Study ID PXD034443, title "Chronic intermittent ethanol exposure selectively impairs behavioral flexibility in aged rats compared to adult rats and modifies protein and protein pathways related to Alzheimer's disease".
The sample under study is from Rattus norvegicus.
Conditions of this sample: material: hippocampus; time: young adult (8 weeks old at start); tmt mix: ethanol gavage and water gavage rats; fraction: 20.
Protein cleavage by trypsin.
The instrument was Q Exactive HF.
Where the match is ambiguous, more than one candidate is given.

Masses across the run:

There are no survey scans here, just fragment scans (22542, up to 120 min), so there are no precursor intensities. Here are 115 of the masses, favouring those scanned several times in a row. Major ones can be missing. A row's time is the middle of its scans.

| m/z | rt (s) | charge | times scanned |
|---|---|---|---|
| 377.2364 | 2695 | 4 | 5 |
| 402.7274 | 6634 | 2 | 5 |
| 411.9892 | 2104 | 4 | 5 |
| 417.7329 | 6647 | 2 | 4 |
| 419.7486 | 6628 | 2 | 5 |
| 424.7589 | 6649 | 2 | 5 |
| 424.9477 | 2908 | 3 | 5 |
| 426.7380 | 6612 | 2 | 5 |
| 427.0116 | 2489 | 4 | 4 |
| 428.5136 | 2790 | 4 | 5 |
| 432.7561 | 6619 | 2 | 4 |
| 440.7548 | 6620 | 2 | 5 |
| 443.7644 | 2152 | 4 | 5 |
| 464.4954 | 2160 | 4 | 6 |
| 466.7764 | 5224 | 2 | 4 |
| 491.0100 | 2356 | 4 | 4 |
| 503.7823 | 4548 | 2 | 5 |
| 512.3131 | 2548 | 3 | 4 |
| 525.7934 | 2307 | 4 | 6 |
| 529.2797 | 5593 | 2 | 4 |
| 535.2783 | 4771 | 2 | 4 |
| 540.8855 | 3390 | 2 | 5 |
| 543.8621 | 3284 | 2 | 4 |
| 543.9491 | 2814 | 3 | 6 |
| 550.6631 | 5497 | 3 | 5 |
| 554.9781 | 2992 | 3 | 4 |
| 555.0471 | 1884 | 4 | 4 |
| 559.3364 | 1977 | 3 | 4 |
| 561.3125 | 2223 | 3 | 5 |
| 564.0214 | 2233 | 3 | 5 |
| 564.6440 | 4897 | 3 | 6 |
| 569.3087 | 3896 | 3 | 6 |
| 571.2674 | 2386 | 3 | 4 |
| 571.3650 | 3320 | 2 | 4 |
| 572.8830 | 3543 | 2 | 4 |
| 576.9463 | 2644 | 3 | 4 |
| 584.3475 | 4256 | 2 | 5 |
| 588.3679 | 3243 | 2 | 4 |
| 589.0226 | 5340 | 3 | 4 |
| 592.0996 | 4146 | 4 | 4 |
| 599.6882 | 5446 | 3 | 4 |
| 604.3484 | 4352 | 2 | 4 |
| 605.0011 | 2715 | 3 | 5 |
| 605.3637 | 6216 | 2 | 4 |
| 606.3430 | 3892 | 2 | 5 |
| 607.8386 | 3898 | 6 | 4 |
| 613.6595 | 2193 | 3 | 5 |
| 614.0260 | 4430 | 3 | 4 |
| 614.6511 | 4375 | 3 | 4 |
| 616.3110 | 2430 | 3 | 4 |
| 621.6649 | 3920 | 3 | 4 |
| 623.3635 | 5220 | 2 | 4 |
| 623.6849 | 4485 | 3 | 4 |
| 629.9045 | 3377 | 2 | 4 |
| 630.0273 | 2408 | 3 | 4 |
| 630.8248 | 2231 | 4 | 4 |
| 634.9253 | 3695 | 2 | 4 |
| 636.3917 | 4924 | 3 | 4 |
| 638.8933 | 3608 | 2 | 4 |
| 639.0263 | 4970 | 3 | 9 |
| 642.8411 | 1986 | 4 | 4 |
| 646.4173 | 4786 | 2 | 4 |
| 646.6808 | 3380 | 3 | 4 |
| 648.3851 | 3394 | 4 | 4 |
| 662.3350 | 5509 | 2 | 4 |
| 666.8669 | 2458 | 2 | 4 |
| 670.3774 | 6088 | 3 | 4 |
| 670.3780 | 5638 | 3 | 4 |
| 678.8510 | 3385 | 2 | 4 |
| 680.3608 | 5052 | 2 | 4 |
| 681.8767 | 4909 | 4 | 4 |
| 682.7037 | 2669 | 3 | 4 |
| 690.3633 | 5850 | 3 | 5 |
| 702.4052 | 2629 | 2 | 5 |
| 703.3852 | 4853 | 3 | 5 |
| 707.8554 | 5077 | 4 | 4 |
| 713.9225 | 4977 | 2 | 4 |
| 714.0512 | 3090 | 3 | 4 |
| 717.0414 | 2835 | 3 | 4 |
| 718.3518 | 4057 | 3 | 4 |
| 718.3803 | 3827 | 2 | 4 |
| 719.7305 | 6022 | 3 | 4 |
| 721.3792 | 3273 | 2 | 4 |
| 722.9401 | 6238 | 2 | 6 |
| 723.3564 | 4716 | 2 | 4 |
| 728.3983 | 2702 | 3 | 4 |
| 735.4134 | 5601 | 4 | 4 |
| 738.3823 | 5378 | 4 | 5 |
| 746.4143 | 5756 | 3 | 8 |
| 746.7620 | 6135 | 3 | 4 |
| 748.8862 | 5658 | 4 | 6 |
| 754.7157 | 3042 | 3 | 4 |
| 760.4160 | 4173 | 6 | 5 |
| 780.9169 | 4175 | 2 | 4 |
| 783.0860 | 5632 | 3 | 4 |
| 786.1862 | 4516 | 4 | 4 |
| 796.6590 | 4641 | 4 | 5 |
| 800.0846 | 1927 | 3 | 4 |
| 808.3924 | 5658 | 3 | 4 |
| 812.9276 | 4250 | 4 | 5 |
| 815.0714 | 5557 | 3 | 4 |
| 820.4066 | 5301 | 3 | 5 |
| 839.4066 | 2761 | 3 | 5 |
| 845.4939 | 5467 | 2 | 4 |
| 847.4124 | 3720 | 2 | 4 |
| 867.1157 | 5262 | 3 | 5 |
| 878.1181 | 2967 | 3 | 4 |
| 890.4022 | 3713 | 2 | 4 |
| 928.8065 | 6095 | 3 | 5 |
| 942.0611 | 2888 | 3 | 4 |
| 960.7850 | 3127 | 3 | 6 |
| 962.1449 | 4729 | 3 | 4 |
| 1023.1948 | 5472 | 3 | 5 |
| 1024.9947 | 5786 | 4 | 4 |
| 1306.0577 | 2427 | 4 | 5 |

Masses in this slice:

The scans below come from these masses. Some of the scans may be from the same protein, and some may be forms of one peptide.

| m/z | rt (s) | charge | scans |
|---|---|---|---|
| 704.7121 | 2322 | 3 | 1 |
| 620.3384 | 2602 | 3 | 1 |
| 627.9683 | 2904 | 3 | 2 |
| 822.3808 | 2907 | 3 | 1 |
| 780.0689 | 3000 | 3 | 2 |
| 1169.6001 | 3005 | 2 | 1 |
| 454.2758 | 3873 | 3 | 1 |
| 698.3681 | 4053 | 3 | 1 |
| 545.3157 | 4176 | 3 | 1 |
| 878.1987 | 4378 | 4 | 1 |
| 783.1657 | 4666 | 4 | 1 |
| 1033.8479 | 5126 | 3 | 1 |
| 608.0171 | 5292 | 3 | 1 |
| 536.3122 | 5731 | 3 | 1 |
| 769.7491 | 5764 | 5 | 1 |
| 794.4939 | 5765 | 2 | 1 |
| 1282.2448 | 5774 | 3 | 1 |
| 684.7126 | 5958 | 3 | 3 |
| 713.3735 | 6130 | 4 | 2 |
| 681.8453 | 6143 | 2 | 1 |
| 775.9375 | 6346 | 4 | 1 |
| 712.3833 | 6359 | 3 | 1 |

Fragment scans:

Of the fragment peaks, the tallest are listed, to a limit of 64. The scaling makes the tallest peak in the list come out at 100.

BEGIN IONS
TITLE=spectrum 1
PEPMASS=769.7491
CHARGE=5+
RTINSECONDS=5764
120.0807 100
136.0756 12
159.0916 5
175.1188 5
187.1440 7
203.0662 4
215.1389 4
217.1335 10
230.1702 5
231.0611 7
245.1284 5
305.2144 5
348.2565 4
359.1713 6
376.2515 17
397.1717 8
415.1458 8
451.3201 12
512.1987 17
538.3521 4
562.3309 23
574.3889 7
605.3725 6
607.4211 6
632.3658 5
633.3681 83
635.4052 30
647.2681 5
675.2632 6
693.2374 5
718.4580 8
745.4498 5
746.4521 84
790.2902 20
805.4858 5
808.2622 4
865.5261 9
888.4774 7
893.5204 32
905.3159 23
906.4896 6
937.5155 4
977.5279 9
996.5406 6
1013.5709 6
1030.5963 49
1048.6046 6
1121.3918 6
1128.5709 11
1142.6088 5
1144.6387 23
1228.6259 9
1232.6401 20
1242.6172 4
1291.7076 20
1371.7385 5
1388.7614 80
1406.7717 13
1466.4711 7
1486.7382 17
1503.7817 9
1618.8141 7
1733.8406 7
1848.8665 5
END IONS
Fragment assignments:
ion	m/z
immonium F	120.0807
b4+	746.4521
b3+	633.3681
y9-H3PO4+	1388.7614
y6-H3PO4+	1030.5963
b5+	893.5204
y7-H3PO4+	1144.6387
b2+	562.3309
y8-H3PO4+	1291.7076
internal PPSDD	512.1987
y9+	1486.7382
b1+	376.2515
immonium Y	136.0756
y6+	1128.5709
internal FP-CO	217.1335
a5+	865.5261
y10-H3PO4+	1503.7817
internal PSDD	415.1458
a4+	718.4580
internal PPSD	397.1717
internal DD	231.0611
y11-H3PO4+	1618.8141
y12-H3PO4+	1733.8406
internal PPSDDY	675.2632
a3+	605.3725
internal PFN	359.1713
y2+	607.4211
internal PSDDYD	693.2374
internal FP	245.1284
cleaved tag	305.2144
y13-H3PO4+	1848.8665
y1+	175.1188
y4-H3PO4+	805.4858
immonium W	159.0916
y7+	1242.6172
a1+	348.2565
internal SD	203.0662
Top candidate: (tmtpro)-AWALFPPSDDYDDTDDDDPFNPQES(ph)K(tmtpro)R - almost certain

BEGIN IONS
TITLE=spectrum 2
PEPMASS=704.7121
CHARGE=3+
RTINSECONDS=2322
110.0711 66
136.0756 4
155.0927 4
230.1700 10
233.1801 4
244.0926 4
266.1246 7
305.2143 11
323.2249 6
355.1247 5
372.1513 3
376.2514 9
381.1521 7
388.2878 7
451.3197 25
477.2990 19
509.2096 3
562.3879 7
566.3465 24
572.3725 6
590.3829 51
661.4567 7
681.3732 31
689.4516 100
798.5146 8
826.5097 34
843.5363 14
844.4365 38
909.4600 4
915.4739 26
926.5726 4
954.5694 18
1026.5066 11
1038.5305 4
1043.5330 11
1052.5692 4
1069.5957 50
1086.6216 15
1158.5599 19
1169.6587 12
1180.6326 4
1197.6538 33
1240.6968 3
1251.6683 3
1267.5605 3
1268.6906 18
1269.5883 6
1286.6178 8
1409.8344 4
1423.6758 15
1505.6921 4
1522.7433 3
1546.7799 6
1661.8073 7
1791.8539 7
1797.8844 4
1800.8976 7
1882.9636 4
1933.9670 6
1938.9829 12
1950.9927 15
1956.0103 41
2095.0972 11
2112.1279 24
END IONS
Fragment assignments:
ion	m/z
b4+	689.4516
immonium H	110.0711
b3+	590.3829
b7+	1069.5957
y4+	844.4365
b5+	826.5097
b8+	1197.6538
y3+	681.3732
y5+	915.4739
y1+	451.3197
precursor+	2112.1279
y2+	566.3465
y7+	1158.5599
b2+	477.2990
b9+	1268.6906
b6+	954.5694
y9+	1423.6758
a8+	1169.6587
y6+	1043.5330
cleaved tag	305.2143
y6-NH3+	1026.5066
b1+	376.2514
a5+	798.5146
y8+	1286.6178
a3+	562.3879
internal HQ	266.1246
internal HQD	381.1521
a4+	661.4567
b12+	1661.8073
y8-NH3+	1269.5883
b3-H2O+	572.3725
b11+	1546.7799
internal QD	244.0926
b7-NH3+	1052.5692
immonium Y	136.0756
b8-NH3+	1180.6326
a6+	926.5726
internal QDQ	372.1513
internal HQDQ	509.2096
a9+	1240.6968
y10+	1522.7433
b9-NH3+	1251.6683
Top candidate: (tmtpro)-ATIVHQDQAYDDK(tmtpro) - almost certain

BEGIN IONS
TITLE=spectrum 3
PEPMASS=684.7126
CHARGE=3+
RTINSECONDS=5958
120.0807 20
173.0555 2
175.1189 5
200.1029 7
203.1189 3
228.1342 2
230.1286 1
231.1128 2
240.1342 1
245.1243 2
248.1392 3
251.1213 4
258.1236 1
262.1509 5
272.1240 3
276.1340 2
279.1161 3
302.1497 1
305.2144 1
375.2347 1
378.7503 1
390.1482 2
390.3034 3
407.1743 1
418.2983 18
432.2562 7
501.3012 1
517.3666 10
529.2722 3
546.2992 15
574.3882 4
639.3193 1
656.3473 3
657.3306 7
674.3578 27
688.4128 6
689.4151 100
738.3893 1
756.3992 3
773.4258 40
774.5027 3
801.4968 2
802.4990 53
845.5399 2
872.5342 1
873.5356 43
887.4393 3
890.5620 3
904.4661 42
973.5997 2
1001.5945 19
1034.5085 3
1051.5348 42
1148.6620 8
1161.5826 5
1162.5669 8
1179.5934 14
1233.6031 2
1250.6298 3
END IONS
Fragment assignments:
ion	m/z
b4+	689.4151
b5+	802.4990
b6+	873.5356
y8+	904.4661
y9+	1051.5348
y7+	773.4258
y6+	674.3578
immonium F	120.0807
b7+	1001.5945
b1+	418.2983
y5+	546.2992
y10+	1179.5934
b2+	517.3666
y10-NH3+	1162.5669
b8+	1148.6620
y6-NH3+	657.3306
y4+	432.2562
internal AQ	200.1029
y1+	175.1189
y2+	262.1509
y10-H2O+	1161.5826
b3+	574.3882
internal FM-CO	251.1213
y8-NH3+	887.4393
y7-NH3+	756.3992
internal VGD	272.1240
a5+	774.5027
y9-NH3+	1034.5085
y6-H2O+	656.3473
y5-NH3+	529.2722
internal QF-CO	248.1392
internal FM	279.1161
a1+	390.3034
y11+	1250.6298
a7+	973.5997
y2-NH3+	245.1243
internal QF	276.1340
internal GD	173.0555
y11-NH3+	1233.6031
a6+	845.5399
internal VQ	228.1342
y3+	375.2347
internal QFM	407.1743
cleaved tag	305.2144
Top candidate: (tmtpro)-IVGDLAQFMVQNGLSR - almost certain

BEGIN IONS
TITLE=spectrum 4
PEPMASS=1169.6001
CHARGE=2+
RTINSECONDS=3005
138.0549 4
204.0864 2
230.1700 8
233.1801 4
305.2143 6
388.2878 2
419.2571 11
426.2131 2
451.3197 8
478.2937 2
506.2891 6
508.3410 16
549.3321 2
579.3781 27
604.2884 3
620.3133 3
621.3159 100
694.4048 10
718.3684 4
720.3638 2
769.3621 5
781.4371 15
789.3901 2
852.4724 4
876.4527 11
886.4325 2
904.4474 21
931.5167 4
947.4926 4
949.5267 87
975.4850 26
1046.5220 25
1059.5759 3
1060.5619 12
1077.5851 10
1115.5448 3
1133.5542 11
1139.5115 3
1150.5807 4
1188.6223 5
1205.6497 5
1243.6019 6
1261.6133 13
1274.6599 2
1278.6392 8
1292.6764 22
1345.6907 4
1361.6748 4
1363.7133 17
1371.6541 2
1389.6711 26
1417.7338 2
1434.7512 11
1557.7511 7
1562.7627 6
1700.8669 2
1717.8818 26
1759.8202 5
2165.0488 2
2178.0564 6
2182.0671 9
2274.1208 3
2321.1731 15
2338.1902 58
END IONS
Fragment assignments:
ion	m/z
b3+	621.3159
y7+	949.5267
precursor+	2338.1902
y3+	579.3781
b10+	1389.6711
y14+	1717.8818
b6+	975.4850
b7+	1046.5220
y10+	1292.6764
b5+	904.4474
y11+	1363.7133
y2+	508.3410
y5+	781.4371
b9+	1261.6133
y8-NH3+	1060.5619
b1+	419.2571
a5+	876.4527
b8+	1133.5542
y12+	1434.7512
y8+	1077.5851
y4+	694.4048
y1+	451.3197
b12+	1557.7511
b2+	506.2891
b9-H2O+	1243.6019
cleaved tag	305.2143
y9-NH3+	1188.6223
b14+	1759.8202
y9+	1205.6497
y11-H2O+	1345.6907
b4+	718.3684
a6+	947.4926
a10+	1361.6748
y6+	852.4724
y7-H2O+	931.5167
b3-NH3+	604.2884
b8-H2O+	1115.5448
y8-H2O+	1059.5759
y10-H2O+	1274.6599
b5-H2O+	886.4325
a2+	478.2937
b10-H2O+	1371.6541
y14-NH3+	1700.8669
y12-NH3+	1417.7338
internal PWAA	426.2131
Top candidate: (tmtpro)-NSDPWAASQQPASDAGK(tmtpro) - almost certain

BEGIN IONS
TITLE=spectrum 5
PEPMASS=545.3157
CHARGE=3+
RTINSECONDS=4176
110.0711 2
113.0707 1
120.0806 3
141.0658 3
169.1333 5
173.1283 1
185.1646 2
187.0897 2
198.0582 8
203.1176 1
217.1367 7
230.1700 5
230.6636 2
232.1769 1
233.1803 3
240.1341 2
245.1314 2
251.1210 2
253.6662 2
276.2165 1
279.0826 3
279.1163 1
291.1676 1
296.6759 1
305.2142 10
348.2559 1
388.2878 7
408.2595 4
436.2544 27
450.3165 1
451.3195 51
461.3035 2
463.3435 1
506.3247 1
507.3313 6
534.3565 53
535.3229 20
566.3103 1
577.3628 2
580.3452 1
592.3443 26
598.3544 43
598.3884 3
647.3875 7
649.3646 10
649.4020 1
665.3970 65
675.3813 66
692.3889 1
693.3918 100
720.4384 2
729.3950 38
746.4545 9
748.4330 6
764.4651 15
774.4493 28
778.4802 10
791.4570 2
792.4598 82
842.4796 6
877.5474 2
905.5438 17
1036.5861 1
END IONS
Fragment assignments:
ion	m/z
b4+	693.3918
b5+	792.4598
b4-H2O+	675.3813
a4+	665.3970
y2-CH4SO+	534.3565
y1+	451.3195
y2+	598.3544
y3+	729.3950
b5-H2O+	774.4493
b1+	436.2544
b3+	592.3443
b2+	535.3229
b6+	905.5438
a5+	764.4651
cleaved tag	305.2142
y4-CH4SO+	778.4802
internal IM-CO	217.1367
a2+	507.3313
y4+	842.4796
a1+	408.2595
internal MM(ox)	279.0826
a6+	877.5474
internal IM	245.1314
y2-NH3++	291.1676
y2-H2O+	580.3452
b7+	1036.5861
Top candidate: (tmtpro)-MVGTVIMM(ox)K(tmtpro) - almost certain

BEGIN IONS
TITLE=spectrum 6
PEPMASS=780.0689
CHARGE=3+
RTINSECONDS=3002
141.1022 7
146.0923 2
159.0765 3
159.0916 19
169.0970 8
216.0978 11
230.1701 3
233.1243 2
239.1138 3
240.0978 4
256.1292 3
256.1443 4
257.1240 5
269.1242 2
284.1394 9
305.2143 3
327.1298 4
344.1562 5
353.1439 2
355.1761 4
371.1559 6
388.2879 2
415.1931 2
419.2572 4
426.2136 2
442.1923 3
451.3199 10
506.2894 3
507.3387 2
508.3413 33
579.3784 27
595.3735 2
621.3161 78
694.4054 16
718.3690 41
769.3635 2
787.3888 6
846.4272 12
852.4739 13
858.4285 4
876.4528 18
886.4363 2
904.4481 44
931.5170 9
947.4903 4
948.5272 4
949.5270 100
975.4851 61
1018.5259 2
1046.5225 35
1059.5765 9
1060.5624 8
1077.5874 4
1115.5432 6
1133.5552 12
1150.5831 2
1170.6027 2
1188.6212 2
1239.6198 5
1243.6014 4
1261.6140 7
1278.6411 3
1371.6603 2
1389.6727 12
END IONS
The same neutral mass as scan 4, in a different charge state and at about the same time. The peaks in common include scan 4's b10+, y1+, y2+, y3+, y4+, y6+, y7+ and y8+.
Fragment assignments:
ion	m/z
y7+	949.5270
b3+	621.3161
b6+	975.4851
b5+	904.4481
b4+	718.3690
b7+	1046.5225
y2+	508.3413
y3+	579.3784
immonium W	159.0916
a5+	876.4528
y4+	694.4054
y6+	852.4739
b10+	1389.6727
b8+	1133.5552
internal SQ	216.0978
y1+	451.3199
y7-H2O+	931.5170
internal PW	284.1394
y8-H2O+	1059.5765
y8-NH3+	1060.5624
internal PA	169.0970
internal PA-CO	141.1022
b9+	1261.6140
b8-H2O+	1115.5432
internal PASD	371.1559
internal SQQ	344.1562
internal QQ	257.1240
b1+	419.2572
internal PWA	355.1761
y8+	1077.5874
b9-H2O+	1243.6014
a6+	947.4903
internal PW-CO	256.1443
internal PAS	256.1292
cleaved tag	305.2143
b2+	506.2894
internal PASDA	442.1923
internal AS	159.0765
b5-H2O+	886.4363
a7+	1018.5259
internal ASQQ	415.1931
internal PWAA	426.2136
y9-NH3+	1188.6212
b10-H2O+	1371.6603
Top candidate: (tmtpro)-NSDPWAASQQPASDAGK(tmtpro) - almost certain

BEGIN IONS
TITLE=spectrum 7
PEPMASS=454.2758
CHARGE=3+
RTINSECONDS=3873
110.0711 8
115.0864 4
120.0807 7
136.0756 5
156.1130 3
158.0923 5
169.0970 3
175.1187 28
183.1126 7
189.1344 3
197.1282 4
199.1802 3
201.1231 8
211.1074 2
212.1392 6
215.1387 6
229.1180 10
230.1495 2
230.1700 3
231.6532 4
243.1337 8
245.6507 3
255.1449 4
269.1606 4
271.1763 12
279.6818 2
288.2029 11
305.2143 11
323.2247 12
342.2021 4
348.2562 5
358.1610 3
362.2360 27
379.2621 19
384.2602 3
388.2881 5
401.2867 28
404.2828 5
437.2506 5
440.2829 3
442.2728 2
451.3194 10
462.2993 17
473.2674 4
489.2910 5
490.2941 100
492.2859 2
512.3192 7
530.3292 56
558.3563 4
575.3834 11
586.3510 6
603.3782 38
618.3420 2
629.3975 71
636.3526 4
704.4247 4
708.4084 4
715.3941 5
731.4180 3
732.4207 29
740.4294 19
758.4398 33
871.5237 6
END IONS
Fragment assignments:
ion	m/z
b2+	490.2941
y5+	629.3975
y4+	530.3292
b3+	603.3782
y6+	758.4398
b4+	732.4207
y3+	401.2867
y1+	175.1187
b1+	362.2360
y6-H2O+	740.4294
a2+	462.2993
y2-NH3+	271.1763
cleaved tag	305.2143
y2+	288.2029
a3+	575.3834
internal EV	229.1180
internal LE	243.1337
internal EV-CO	201.1231
y4-H2O+	512.3192
b3-NH3+	586.3510
y7+	871.5237
internal LE-CO	215.1387
b4-NH3+	715.3941
y1-NH3+	158.0923
a4+	704.4247
internal LEV	342.2021
b2-NH3+	473.2674
internal EVE	358.1610
y3-NH3+	384.2602
internal EV-H2O	211.1074
Top candidate: (tmtpro)-GQLEVEIIR - almost certain

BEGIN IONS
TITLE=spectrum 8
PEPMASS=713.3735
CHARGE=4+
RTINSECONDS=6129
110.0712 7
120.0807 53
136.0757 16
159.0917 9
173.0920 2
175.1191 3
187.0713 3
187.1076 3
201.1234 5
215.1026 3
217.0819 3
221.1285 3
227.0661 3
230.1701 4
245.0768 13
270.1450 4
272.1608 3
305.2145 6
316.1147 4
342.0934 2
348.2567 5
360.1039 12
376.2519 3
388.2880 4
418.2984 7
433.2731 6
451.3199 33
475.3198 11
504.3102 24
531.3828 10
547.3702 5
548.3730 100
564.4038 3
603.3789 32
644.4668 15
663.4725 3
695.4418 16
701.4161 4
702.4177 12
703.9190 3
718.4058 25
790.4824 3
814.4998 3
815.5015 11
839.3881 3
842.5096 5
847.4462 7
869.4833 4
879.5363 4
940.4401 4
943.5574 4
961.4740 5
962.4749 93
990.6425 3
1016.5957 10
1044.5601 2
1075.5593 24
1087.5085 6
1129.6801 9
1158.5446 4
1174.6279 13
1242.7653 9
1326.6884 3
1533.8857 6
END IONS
Fragment assignments:
ion	m/z
y2+	548.3730
b7+	962.4749
immonium F	120.0807
y1+	451.3199
b4+	603.3789
b5+	718.4058
b8+	1075.5593
b3+	504.3102
y3+	695.4418
internal DE	245.0768
b9+	1174.6279
internal DED	360.1039
b6+	847.4462
cleaved tag	305.2145
b2+	433.2731
internal VT	201.1234
y4+	842.5096
y5+	943.5574
internal ADE	316.1147
internal DE-CO	217.0819
internal SV	187.1076
internal VD	215.1026
internal DE-H2O	227.0661
internal AD	187.0713
internal DED-H2O	342.0934
Top candidate: (tmtpro)-GAAVDEDIVTSVADEMTFFPK(tmtpro) - almost certain

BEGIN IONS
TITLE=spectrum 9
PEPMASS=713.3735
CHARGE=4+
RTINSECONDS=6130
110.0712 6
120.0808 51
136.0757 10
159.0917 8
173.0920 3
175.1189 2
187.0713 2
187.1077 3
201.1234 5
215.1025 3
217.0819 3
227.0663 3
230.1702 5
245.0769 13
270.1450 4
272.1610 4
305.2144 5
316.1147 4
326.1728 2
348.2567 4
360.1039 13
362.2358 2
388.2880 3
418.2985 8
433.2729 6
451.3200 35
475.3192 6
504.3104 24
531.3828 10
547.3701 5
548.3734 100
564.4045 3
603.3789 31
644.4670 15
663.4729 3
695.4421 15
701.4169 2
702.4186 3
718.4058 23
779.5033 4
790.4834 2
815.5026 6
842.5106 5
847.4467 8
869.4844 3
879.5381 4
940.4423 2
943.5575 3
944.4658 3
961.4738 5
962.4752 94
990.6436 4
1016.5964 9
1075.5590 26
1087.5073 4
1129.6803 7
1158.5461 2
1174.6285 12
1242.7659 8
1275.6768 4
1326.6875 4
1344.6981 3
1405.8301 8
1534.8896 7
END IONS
Same precursor as scan 8 and at about the same time. Shared peaks include that scan's b7+, b8+, b9+, y1+, y2+, y3+, y4+ and y5+.
Fragment assignments:
ion	m/z
y2+	548.3734
b7+	962.4752
immonium F	120.0808
y1+	451.3200
b4+	603.3789
b8+	1075.5590
b3+	504.3104
b5+	718.4058
y3+	695.4421
internal DE	245.0769
internal DED	360.1039
b9+	1174.6285
b6+	847.4467
b2+	433.2729
cleaved tag	305.2144
internal VT	201.1234
y4+	842.5106
b10+	1275.6768
internal ADE	316.1147
y5+	943.5575
internal VD	215.1025
b11-H2O+	1344.6981
internal DE-CO	217.0819
b7-H2O+	944.4658
internal DE-H2O	227.0663
internal SV	187.1077
internal AD	187.0713
b1+	362.2358
Top candidate: (tmtpro)-GAAVDEDIVTSVADEMTFFPK(tmtpro) - almost certain

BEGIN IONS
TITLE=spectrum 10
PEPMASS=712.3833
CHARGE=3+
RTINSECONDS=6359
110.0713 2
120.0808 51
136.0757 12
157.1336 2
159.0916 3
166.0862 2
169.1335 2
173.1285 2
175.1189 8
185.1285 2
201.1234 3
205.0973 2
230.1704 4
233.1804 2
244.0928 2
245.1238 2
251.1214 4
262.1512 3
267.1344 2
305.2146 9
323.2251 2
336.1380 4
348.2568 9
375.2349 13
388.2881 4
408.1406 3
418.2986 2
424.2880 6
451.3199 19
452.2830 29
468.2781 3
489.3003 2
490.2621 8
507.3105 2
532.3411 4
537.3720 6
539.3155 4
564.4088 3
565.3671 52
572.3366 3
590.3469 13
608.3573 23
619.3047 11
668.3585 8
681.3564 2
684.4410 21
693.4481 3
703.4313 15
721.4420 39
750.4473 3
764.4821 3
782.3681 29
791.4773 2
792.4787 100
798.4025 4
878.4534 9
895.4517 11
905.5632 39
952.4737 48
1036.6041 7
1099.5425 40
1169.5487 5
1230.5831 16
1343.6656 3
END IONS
Fragment assignments:
ion	m/z
b5+	792.4787
immonium F	120.0808
y8+	952.4737
y9+	1099.5425
b4+	721.4420
b6+	905.5632
y6+	782.3681
b3+	608.3573
y10+	1230.5831
b4-H2O+	703.4313
y3+	375.2349
b3-H2O+	590.3469
immonium Y	136.0757
y7+	895.4517
y5+	619.3047
cleaved tag	305.2146
y4+	490.2621
y1+	175.1189
b7+	1036.6041
internal MFG	336.1380
a5+	764.4821
internal LS	201.1234
y11+	1343.6656
internal YED	408.1406
y2+	262.1512
a4+	693.4481
b2+	507.3105
internal FG	205.0973
internal LA	185.1285
y2-NH3+	245.1238
b2-H2O+	489.3003
internal LA-CO	157.1336
internal LS-CO	173.1285
Top candidate: (tmtpro)-TTTLALMFGLYEDLSR - almost certain

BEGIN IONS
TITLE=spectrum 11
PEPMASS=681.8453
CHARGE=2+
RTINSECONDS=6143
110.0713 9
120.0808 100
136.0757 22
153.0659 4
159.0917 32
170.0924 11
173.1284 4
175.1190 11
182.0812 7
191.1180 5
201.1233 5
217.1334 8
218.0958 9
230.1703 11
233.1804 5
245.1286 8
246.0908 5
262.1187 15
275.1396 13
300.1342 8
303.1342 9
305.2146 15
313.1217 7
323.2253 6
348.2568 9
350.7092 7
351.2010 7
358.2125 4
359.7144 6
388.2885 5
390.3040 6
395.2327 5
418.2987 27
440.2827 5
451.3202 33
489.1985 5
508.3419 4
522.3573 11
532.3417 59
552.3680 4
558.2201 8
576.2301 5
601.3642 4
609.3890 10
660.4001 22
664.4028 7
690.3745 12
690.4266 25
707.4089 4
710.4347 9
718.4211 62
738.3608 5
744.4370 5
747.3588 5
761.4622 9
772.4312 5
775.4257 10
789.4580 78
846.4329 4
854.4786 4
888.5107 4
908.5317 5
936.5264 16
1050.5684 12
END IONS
Fragment assignments:
ion	m/z
immonium F	120.0808
b4+	789.4580
b3+	718.4211
b2+	532.3417
immonium W	159.0917
b1+	418.2987
a3+	690.4266
immonium Y	136.0757
b5+	936.5264
cleaved tag	305.2146
internal FN	262.1187
b6+	1050.5684
internal NM-CO	218.0958
a4+	761.4622
y1+	182.0812
y2+	313.1217
a1+	390.3040
a5+	908.5317
internal NM	246.0908
b4-NH3+	772.4312
Top candidate: (tmtpro)-LNWAFNMY - almost certain

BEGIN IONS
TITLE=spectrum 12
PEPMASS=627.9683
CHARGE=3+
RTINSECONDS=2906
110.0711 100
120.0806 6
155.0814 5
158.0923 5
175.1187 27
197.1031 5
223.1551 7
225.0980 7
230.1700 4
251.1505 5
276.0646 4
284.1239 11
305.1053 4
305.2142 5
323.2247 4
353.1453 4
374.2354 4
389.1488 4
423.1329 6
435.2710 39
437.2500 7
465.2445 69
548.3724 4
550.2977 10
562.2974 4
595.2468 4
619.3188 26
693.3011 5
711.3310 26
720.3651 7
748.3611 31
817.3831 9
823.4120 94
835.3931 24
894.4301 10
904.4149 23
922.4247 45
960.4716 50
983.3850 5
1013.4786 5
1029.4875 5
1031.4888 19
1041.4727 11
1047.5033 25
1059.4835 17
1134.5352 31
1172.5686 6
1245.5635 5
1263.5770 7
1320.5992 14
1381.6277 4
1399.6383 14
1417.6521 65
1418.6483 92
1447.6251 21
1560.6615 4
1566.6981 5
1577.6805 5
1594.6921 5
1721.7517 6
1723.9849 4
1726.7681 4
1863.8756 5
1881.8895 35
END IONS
Fragment assignments:
ion	m/z
immonium H	110.0711
y6+	823.4120
y12+ 13C	1418.6483
b1+	465.2445
y12+	1417.6521
y7+	960.4716
b6+	922.4247
y3+	435.2710
precursor+	1881.8895
y9+	1134.5352
b4+	748.3611
y1+	175.1187
b3+	619.3188
y8+	1047.5033
b5+	835.3931
b6-H2O+	904.4149
b10+	1447.6251
a7+	1031.4888
b7+	1059.4835
y12-H2O+	1399.6383
y11+	1320.5992
b7-H2O+	1041.4727
internal PGE	284.1239
a6+	894.4301
y4+	550.2977
b5-H2O+	817.3831
a1+	437.2500
internal HI-CO	223.1551
y10+	1263.5770
a4+	720.3651
internal SH	225.0980
internal C(cam)DF	423.1329
immonium F	120.0806
b8+	1172.5686
internal HI	251.1505
internal PG	155.0814
y1-NH3+	158.0923
internal SH-CO	197.1031
y8-H2O+	1029.4875
cleaved tag	305.2142
a11+	1566.6981
y5-NH3+	693.3011
y10-H2O+	1245.5635
b11+	1594.6921
internal PGESSH	595.2468
internal C(cam)D	276.0646
b2+	562.2974
internal IC(cam)D	389.1488
Top candidate: (tmtpro)-C(cam)PGESSHIC(cam)DFIR - almost certain

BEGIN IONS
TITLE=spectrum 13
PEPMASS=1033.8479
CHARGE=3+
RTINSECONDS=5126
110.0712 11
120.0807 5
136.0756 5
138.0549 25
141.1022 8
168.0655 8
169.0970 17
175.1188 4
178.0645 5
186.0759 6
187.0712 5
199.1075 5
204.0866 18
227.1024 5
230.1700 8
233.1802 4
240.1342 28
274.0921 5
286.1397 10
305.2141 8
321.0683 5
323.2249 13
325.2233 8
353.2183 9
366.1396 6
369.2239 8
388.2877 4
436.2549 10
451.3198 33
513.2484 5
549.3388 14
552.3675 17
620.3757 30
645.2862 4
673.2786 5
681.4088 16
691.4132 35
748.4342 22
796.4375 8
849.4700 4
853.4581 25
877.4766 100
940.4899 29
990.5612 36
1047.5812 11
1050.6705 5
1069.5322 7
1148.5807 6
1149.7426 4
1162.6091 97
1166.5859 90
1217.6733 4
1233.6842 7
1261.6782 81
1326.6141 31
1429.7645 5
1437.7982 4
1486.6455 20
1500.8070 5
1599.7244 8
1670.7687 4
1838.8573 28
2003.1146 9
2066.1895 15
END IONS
Fragment assignments:
ion	m/z
b6+	877.4766
b9+	1162.6091
y8+	1166.5859
b10+	1261.6782
b7+	990.5612
b4+	691.4132
y1+	451.3198
y9+	1326.6141
b3+	620.3757
y6+	940.4899
y14+	1838.8573
internal PAA	240.1342
y5+	853.4581
b5+	748.4342
y10+	1486.6455
internal PA	169.0970
y2+	552.3675
y3+	681.4088
b2+	549.3388
b8+	1047.5812
internal IGD	286.1397
b1+	436.2549
internal PAAL	353.2183
y4+	796.4375
cleaved tag	305.2141
internal PA-CO	141.1022
y11+	1599.7244
y7+	1069.5322
a10+	1233.6842
y8-H2O+	1148.5807
internal GE	187.0712
internal PE	227.1024
internal PAALC(cam)	513.2484
internal PE-CO	199.1075
internal C(cam)C(cam)	321.0683
b12+	1429.7645
b13+	1500.8070
internal PAALC(cam)C(cam)	673.2786
y12+	1670.7687
Top candidate: (tmtpro)-MLAAGEIGDVPAALC(cam)C(cam)PESGDETK(tmtpro) - almost certain

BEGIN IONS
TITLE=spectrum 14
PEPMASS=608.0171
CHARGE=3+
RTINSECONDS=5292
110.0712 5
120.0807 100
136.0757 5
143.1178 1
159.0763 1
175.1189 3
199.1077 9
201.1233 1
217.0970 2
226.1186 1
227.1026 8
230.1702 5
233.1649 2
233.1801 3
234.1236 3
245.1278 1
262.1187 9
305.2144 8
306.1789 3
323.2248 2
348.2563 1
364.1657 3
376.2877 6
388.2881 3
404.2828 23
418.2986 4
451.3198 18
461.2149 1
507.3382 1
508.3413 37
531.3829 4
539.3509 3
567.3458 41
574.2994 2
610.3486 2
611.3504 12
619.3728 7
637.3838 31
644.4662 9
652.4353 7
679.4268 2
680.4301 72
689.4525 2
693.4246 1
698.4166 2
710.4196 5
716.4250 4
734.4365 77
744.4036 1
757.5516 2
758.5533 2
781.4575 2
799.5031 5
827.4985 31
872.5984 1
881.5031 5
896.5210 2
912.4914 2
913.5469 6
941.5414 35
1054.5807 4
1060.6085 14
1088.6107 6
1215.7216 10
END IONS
Fragment assignments:
ion	m/z
immonium F	120.0807
y4+	734.4365
b3+	680.4301
b2+	567.3458
y2+	508.3413
b5+	941.5414
y3+	637.3838
b4+	827.4985
b1+	404.2828
y1+	451.3198
a6+	1060.6085
internal PE-CO	199.1077
internal FN	262.1187
cleaved tag	305.2144
internal PE	227.1026
a3+	652.4353
y3-H2O+	619.3728
a5+	913.5469
b6+	1088.6107
a1+	376.2877
a4+	799.5031
immonium Y	136.0757
y5+	881.5031
y4-H2O+	716.4250
internal FN-CO	234.1236
a2+	539.3509
internal FP	245.1278
Top candidate: (tmtpro)-VYLFNFPEGK(tmtpro) - almost certain

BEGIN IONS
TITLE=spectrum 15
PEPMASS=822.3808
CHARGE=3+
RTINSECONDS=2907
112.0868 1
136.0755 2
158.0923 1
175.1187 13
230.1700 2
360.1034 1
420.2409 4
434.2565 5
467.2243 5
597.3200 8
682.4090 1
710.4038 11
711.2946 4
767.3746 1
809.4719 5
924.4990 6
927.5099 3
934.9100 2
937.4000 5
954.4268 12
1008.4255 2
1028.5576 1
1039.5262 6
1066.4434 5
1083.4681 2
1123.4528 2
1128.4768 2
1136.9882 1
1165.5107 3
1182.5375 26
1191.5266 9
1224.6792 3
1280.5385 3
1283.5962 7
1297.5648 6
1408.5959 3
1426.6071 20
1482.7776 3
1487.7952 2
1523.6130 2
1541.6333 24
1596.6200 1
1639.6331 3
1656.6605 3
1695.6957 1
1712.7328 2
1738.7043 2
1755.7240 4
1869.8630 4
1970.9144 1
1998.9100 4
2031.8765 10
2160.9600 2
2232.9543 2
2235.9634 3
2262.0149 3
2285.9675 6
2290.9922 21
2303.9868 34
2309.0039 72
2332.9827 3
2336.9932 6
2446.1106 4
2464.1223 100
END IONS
Fragment assignments:
ion	m/z
y9+	1182.5375
y12+	1541.6333
y11+	1426.6071
y1+	175.1187
y7+	954.4268
b3+	710.4038
y16+	2031.8765
b2+	597.3200
b8+	1283.5962
y10+	1297.5648
b5+	924.4990
b6+	1039.5262
y7-NH3+	937.4000
b4+	809.4719
y3+	467.2243
b1+	434.2565
y8-NH3+	1066.4434
b13+	1869.8630
y5+	711.2946
y14+	1755.7240
b14+	1998.9100
y10-NH3+	1280.5385
y13+	1656.6605
y9-NH3+	1165.5107
y13-NH3+	1639.6331
y11-H2O+	1408.5959
y14-NH3+	1738.7043
immonium Y	136.0755
y15++	934.9100
y12-H2O+	1523.6130
y8+	1083.4681
a14+	1970.9144
immonium R-NH3	112.0868
a3+	682.4090
y1-NH3+	158.0923
internal DDE	360.1034
Top candidate: (tmtpro)-EYIVDDEDVESRDEYER - almost certain

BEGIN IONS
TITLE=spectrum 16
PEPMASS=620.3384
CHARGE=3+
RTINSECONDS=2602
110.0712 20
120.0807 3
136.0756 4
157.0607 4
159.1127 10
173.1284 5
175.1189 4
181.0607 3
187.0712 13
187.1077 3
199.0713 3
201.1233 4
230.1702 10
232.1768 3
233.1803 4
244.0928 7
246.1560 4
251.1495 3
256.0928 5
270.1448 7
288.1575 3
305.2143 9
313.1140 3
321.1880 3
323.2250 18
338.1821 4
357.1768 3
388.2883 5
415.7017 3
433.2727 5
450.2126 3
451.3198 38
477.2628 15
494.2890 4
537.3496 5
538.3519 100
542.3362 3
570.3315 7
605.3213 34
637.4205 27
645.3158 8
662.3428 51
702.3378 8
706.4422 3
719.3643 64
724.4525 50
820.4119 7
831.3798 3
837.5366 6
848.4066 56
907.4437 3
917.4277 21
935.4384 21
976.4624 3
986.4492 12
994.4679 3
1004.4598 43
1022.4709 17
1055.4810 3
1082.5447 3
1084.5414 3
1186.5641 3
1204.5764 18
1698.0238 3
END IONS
Fragment assignments:
ion	m/z
y2+	538.3519
b5+	719.3643
b6+	848.4066
b4+	662.3428
y4+	724.4525
b8-H2O+	1004.4598
y1+	451.3198
b3+	605.3213
y3+	637.4205
b7+	935.4384
b7-H2O+	917.4277
b10-H2O+	1204.5764
b8+	1022.4709
b2+	477.2628
internal GE	187.0712
internal SV-CO	159.1127
cleaved tag	305.2143
b5-NH3+	702.3378
b4-NH3+	645.3158
internal SSL-H2O	270.1448
internal DQ	244.0928
a6+	820.4119
y5+	837.5366
internal SL-CO	173.1284
internal SL	201.1233
internal SV	187.1077
a7+	907.4437
b6-NH3+	831.3798
y4-H2O+	706.4422
internal SSL	288.1575
Top candidate: (tmtpro)-GDQGGESSLSVSK(tmtpro) - almost certain

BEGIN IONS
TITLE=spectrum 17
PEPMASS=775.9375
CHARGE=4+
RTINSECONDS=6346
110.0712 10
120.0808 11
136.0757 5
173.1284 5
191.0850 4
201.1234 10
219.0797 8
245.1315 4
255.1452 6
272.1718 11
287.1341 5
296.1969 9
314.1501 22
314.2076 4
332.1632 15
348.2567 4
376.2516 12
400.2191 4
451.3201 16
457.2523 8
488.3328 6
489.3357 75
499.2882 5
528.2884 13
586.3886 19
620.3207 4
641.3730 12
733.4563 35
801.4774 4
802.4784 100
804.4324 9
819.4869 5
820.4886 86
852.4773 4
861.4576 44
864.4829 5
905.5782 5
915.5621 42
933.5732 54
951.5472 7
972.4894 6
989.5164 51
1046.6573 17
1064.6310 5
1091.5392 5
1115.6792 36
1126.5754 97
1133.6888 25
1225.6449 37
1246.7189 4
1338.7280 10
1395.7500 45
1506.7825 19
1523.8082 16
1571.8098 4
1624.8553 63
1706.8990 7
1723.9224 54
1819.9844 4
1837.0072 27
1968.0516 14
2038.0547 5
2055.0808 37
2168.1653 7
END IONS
Fragment assignments:
ion	m/z
b5-H2O+	802.4784
y10+	1126.5754
b5+	820.4886
b2+	489.3357
y15+	1624.8553
b6+	933.5732
y16+	1723.9224
y9+	989.5164
y13+	1395.7500
y8+	861.4576
b6-H2O+	915.5621
y11+	1225.6449
y19+	2055.0808
b8-H2O+	1115.6792
b4+	733.4563
y17+	1837.0072
b8+	1133.6888
internal PFS-H2O	314.1501
y14-NH3+	1506.7825
b3+	586.3886
b7+	1046.6573
y14+	1523.8082
internal PFS	332.1632
y18+	1968.0516
y5+	528.2884
b1+	376.2516
y6+	641.3730
y2+	272.1718
immonium F	120.0808
immonium H	110.0712
y12+	1338.7280
internal SL	201.1234
y7+	804.4324
internal SLI-H2O	296.1969
internal SM	219.0797
y4+	457.2523
y20+	2168.1653
y16-NH3+	1706.8990
y9-NH3+	972.4894
y2-NH3+	255.1452
immonium Y	136.0757
internal TQG	287.1341
y19-NH3+	2038.0547
internal SL-CO	173.1284
a6+	905.5782
b9-H2O+	1246.7189
a1+	348.2567
internal TQGL	400.2191
internal SM-CO	191.0850
internal SLI	314.2076
internal ML	245.1315
y17-NH3+	1819.9844
Top candidate: (tmtpro)-ALPFSLISMLVTQGLVHQGYLAANPR - almost certain

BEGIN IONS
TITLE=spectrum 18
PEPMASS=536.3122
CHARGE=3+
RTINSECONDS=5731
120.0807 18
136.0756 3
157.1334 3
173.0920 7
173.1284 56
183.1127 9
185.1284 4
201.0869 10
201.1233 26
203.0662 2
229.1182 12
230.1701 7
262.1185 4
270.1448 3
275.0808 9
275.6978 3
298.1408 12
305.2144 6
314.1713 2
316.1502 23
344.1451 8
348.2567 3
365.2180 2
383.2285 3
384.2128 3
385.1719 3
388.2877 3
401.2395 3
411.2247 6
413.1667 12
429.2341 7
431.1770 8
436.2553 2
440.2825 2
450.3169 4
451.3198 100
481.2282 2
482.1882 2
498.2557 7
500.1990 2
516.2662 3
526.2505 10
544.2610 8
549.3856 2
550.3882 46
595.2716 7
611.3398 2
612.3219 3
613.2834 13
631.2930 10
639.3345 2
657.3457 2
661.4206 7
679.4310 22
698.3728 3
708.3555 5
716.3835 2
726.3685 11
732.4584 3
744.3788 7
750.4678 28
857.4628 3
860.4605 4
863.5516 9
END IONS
Fragment assignments:
ion	m/z
y1+	451.3198
a2+	173.1284
y2+	550.3882
y4+	750.4678
b2+	201.1233
b3+	316.1502
y3+	679.4310
b6-H2O+	613.2834
b3-H2O+	298.1408
internal LD	229.1182
b7-H2O+	726.3685
internal AE	201.0869
b5-H2O+	526.2505
b6+	631.2930
y5+	863.5516
b2-H2O+	183.1127
b5+	544.2610
internal DLD	344.1451
internal DLDS	431.1770
y3-H2O+	661.4206
internal AE-CO	173.0920
b4+	429.2341
b7+	744.3788
b4-H2O+	411.2247
cleaved tag	305.2144
internal IA	185.1284
y2++	275.6978
a5+	516.2662
a4+	401.2395
internal IA-CO	157.1334
y4-H2O+	732.4584
b8+	857.4628
internal DS	203.0662
internal IAE	314.1713
a7+	716.3835
Top candidate: SLDLDSIIAEVK(tmtpro) - almost certain

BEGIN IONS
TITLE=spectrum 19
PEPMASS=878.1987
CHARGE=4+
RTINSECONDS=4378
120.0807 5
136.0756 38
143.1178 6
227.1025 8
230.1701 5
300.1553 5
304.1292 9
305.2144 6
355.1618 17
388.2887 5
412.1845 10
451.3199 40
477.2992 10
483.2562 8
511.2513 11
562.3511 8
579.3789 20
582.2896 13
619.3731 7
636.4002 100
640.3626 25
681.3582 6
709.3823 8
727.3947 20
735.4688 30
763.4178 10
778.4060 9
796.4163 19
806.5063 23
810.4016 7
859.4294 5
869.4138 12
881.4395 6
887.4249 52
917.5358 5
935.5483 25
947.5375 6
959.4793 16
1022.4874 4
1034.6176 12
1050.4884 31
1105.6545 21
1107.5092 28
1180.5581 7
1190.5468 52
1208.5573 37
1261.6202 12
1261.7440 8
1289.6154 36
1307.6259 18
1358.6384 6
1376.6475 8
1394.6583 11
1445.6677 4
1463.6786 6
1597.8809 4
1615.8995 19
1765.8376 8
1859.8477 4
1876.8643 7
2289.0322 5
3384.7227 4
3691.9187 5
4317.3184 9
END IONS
Fragment assignments:
ion	m/z
y3+	636.4002
b8-H2O+	1190.5468
b5+	887.4249
y1+	451.3199
immonium Y	136.0756
b8+	1208.5573
b9-H2O+	1289.6154
b6+	1050.4884
y4+	735.4688
b7+	1107.5092
y6+	935.5483
b3+	640.3626
y5+	806.5063
y8+	1105.6545
y2+	579.3789
b4+	727.3947
y13+	1615.8995
b9+	1307.6259
internal PEQ	355.1618
internal PEQGVA	582.2896
y7+	1034.6176
b5-H2O+	869.4138
b10+	1394.6583
internal PEQGV	511.2513
b2+	477.2992
internal PEQG	412.1845
internal EP	227.1025
b10-H2O+	1376.6475
b4-H2O+	709.3823
y2-NH3+	562.3511
b14+	1765.8376
y10+	1261.7440
a8+	1180.5581
b15-H2O+	1876.8643
y3-NH3+	619.3731
b11-H2O+	1463.6786
cleaved tag	305.2144
a5+	859.4294
b19-NH3+	2289.0322
internal AVE	300.1553
y6-H2O+	917.5358
y13-H2O+	1597.8809
a6+	1022.4874
Top candidate: (tmtpro)-TAYSC(cam)YGTVSSLNGEPEQGVAVEAVGQK(tmtpro) - almost certain

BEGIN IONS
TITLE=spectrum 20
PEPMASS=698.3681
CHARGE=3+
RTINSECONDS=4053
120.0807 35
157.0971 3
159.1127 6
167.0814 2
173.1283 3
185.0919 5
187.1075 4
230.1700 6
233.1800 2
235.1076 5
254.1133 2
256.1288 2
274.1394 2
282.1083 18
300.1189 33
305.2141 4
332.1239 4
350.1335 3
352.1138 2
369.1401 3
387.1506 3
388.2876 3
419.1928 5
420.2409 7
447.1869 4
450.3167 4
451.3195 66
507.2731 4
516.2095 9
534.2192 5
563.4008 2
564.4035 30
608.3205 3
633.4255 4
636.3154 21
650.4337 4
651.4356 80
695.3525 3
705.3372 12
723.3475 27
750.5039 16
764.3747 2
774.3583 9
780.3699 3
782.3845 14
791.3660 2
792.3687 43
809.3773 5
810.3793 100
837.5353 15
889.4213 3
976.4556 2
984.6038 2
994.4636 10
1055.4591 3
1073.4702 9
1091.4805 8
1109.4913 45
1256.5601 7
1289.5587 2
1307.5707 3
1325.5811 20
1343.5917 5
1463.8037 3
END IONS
Fragment assignments:
ion	m/z
b5+	810.3793
y3+	651.4356
y1+	451.3195
b8+	1109.4913
b5-H2O+	792.3687
immonium F	120.0807
internal PSD	300.1189
y2+	564.4035
b4+	723.3475
b3+	636.3154
b10-H2O+	1325.5811
internal PSD-H2O	282.1083
y4+	750.5039
y5+	837.5353
a5+	782.3845
b4-H2O+	705.3372
b7+	994.4636
b8-H2O+	1091.4805
b1+	420.2409
b9+	1256.5601
internal SV-CO	159.1127
internal FS	235.1076
b10+	1343.5917
internal SP	185.0919
internal PSDFS	534.2192
b2+	507.2731
cleaved tag	305.2141
internal SV	187.1075
internal PSDF	447.1869
internal SDF-H2O	332.1239
y3-H2O+	633.4255
internal SPSD	387.1506
internal SP-CO	157.0971
a4+	695.3525
internal SDF	350.1335
b6-H2O+	889.4213
a3+	608.3205
b7-H2O+	976.4556
y6+	984.6038
internal SVS-H2O	256.1288
internal SVS	274.1394
internal SP-H2O	167.0814
Top candidate: (tmtpro)-DSESSPSDFSVSLK(tmtpro) - almost certain

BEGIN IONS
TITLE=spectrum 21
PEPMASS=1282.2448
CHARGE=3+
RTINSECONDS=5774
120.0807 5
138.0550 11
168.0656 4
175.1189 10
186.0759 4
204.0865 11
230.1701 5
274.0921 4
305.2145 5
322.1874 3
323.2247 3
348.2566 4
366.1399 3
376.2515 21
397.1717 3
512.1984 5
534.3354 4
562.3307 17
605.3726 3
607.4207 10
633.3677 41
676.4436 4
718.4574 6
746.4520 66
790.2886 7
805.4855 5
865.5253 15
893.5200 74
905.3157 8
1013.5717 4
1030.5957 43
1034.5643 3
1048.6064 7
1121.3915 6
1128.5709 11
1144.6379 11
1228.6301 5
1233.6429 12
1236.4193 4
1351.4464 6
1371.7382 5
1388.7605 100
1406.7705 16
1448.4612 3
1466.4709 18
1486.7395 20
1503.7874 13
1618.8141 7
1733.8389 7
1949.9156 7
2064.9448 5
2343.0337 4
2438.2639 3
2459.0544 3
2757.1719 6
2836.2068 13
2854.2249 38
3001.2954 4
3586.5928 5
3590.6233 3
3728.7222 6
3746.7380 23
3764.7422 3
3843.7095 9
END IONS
The same neutral mass as scan 1, at another charge and at about the same time. Recurring here: that scan's b2+, b3+, b4+, b5+, y1+, y2+, y6+ and y9+.
Fragment assignments:
ion	m/z
y9-H3PO4+	1388.7605
b5+	893.5200
b4+	746.4520
y6-H3PO4+	1030.5957
b3+	633.3677
y22-H3PO4+	2854.2249
b1+	376.2515
y9+	1486.7395
b2+	562.3307
a5+	865.5253
y10-H3PO4+	1503.7874
y7-H3PO4+	1144.6379
y6+	1128.5709
y2+	607.4207
y1+	175.1189
y12-H3PO4+	1733.8389
y14-H3PO4+	1949.9156
y11-H3PO4+	1618.8141
a4+	718.4574
y21-H3PO4+	2757.1719
internal PPSDD	512.1984
y15-H3PO4+	2064.9448
immonium F	120.0807
y4-H3PO4+	805.4855
cleaved tag	305.2145
y17-H3PO4+	2343.0337
y3-H3PO4+	676.4436
a1+	348.2566
a2+	534.3354
y23-H3PO4+	3001.2954
a3+	605.3726
internal PPSD	397.1717
Top candidate: (tmtpro)-AWALFPPSDDYDDTDDDDPFNPQES(ph)K(tmtpro)R - almost certain

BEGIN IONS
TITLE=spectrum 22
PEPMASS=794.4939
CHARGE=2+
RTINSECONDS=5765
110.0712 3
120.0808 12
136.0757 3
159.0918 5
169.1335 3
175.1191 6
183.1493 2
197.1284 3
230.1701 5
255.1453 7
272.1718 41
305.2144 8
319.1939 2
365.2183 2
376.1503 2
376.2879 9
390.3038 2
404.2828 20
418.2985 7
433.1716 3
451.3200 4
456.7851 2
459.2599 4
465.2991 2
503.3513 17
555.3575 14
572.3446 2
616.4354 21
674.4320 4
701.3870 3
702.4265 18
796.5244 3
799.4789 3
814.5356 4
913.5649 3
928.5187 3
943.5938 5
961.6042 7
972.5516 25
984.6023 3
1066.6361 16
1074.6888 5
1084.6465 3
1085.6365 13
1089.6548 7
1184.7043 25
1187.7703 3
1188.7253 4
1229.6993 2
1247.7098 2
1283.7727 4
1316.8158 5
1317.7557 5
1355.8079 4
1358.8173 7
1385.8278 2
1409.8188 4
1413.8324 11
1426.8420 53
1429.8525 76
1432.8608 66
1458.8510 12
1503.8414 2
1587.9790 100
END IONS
Fragment assignments:
ion	m/z
precursor+	1587.9790
y2+	272.1718
y10+	1184.7043
y8+	972.5516
b3+	616.4354
b1+	404.2828
b2+	503.3513
y9+	1085.6365
immonium F	120.0808
a1+	376.2879
cleaved tag	305.2144
y2-NH3+	255.1453
b6+	961.6042
y1+	175.1191
b6-H2O+	943.5938
b9+	1316.8158
b7+	1074.6888
b5+	814.5356
internal LPTF	459.2599
internal PTFILE	701.3870
b5-H2O+	796.5244
b8+	1187.7703
internal PTFIL	572.3446
Top candidate: (tmtpro)-VVLPTFILEPR - almost certain

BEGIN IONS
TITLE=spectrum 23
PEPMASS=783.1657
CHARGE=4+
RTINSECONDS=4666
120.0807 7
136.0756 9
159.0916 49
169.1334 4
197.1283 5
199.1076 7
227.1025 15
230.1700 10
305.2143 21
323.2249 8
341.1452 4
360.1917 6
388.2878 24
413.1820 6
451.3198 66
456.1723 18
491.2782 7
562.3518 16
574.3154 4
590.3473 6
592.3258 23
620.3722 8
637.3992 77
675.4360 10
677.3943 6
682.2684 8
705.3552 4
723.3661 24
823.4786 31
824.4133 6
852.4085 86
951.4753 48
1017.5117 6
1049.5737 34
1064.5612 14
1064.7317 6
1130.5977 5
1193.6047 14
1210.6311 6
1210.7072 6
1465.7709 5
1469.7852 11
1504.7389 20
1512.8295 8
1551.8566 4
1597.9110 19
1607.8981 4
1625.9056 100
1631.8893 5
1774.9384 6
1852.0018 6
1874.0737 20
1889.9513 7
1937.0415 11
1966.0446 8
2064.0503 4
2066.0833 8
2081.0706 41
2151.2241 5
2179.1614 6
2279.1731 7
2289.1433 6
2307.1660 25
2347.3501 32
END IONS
Fragment assignments:
ion	m/z
b9+	1625.9056
b5+	852.4085
y2+	637.3992
y1+	451.3198
immonium W	159.0916
b6+	951.4753
b13+	2081.0706
y5+	1049.5737
y3+	823.4786
b15+	2307.1660
b4+	723.3661
b3+	592.3258
cleaved tag	305.2143
y9+	1504.7389
a9+	1597.9110
internal PEND	456.1723
internal EK(tmtpro)	562.3518
internal PE	227.1025
b7+	1064.5612
b8+	1193.6047
y10+	1937.0415
internal IEK(tmtpro)	675.4360
internal PENDPE	682.2684
y11+	2066.0833
b12+	1966.0446
y2-NH3+	620.3722
b2+	491.2782
a15+	2279.1731
internal PE-CO	199.1076
b11+	1852.0018
b15-H2O+	2289.1433
a5+	824.4133
y12+	2179.1614
internal PEW	413.1820
b3-H2O+	574.3154
b13-NH3+	2064.0503
b4-H2O+	705.3552
b9-H2O+	1607.8981
internal PEN	341.1452
Top candidate: (tmtpro)-GETMEVIEK(tmtpro)PENDPEWWK(tmtpro) - almost certain

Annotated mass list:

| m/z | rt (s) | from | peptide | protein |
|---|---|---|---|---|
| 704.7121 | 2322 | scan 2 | (tmtpro)-ATIVHQDQAYDDK(tmtpro) | Sema7a |
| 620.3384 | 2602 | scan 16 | (tmtpro)-GDQGGESSLSVSK(tmtpro) | Sema7a |
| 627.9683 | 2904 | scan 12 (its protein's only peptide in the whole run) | (tmtpro)-C(cam)PGESSHIC(cam)DFIR | Ppt1 (rests on one peptide) |
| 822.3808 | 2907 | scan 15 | (tmtpro)-EYIVDDEDVESRDEYER | Rims2 |
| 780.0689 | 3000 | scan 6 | (tmtpro)-NSDPWAASQQPASDAGK(tmtpro) | Epn2 |
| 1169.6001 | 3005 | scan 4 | (tmtpro)-NSDPWAASQQPASDAGK(tmtpro) | Epn2 |
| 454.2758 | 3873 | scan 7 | (tmtpro)-GQLEVEIIR | Rims2 |
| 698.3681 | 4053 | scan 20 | (tmtpro)-DSESSPSDFSVSLK(tmtpro) | Nck2 |
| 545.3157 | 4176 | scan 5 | (tmtpro)-MVGTVIMM(ox)K(tmtpro) | Vsnl1 |
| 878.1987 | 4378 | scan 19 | (tmtpro)-TAYSC(cam)YGTVSSLNGEPEQGVAVEAVGQK(tmtpro) | Nomo1 |
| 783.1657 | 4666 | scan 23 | (tmtpro)-GETMEVIEK(tmtpro)PENDPEWWK(tmtpro) | Nck2 |
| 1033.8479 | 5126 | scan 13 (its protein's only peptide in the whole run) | (tmtpro)-MLAAGEIGDVPAALC(cam)C(cam)PESGDETK(tmtpro) | Rint1 (rests on one peptide) |
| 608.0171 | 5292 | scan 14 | (tmtpro)-VYLFNFPEGK(tmtpro) | Sema7a |
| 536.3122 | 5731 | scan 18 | SLDLDSIIAEVK(tmtpro) | KRT1 of Homo sapiens (or a close relative), a contaminant |
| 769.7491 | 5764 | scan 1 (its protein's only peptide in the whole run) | (tmtpro)-AWALFPPSDDYDDTDDDDPFNPQES(ph)K(tmtpro)R | Ttyh1 (rests on one peptide) |
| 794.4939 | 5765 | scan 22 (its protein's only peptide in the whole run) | (tmtpro)-VVLPTFILEPR | Osbpl8 (rests on one peptide) |
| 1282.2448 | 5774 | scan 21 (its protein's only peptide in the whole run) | (tmtpro)-AWALFPPSDDYDDTDDDDPFNPQES(ph)K(tmtpro)R | Ttyh1 (rests on one peptide) |
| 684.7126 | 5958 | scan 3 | (tmtpro)-IVGDLAQFMVQNGLSR | Pc |
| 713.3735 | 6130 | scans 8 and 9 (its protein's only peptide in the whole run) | (tmtpro)-GAAVDEDIVTSVADEMTFFPK(tmtpro) | Tor1b (rests on one peptide) |
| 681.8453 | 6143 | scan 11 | (tmtpro)-LNWAFNMY | Vsnl1 |
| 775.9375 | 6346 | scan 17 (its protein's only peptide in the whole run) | (tmtpro)-ALPFSLISMLVTQGLVHQGYLAANPR | Ociad2 (rests on one peptide) |
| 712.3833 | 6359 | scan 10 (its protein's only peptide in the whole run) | (tmtpro)-TTTLALMFGLYEDLSR | Slc25a51 (rests on one peptide) |

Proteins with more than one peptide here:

- Scans 2, 14 and 16: 3 peptides of Semaphorin-7A (Sema7a, A6J4Y5). These scans cover residues 92-101, 225-237 and 266-278 of its 666 residues.
- Scans 5 and 11: 2 peptides of Visinin-like protein 1 (Vsnl1, P62762). These scans cover residues 101-108 and 131-139 of its 191 residues.
- Scans 7 and 15: 2 peptides of Regulating synaptic membrane exocytosis protein 2 (Rims2, Q9JIS1). These scans cover residues 306-322 and 1414-1422 of its 1555 residues.
- Scans 20 and 23: 2 peptides of Cytoplasmic protein (Nck2, A6INR5). These scans cover residues 219-236 and 312-325 of its 380 residues.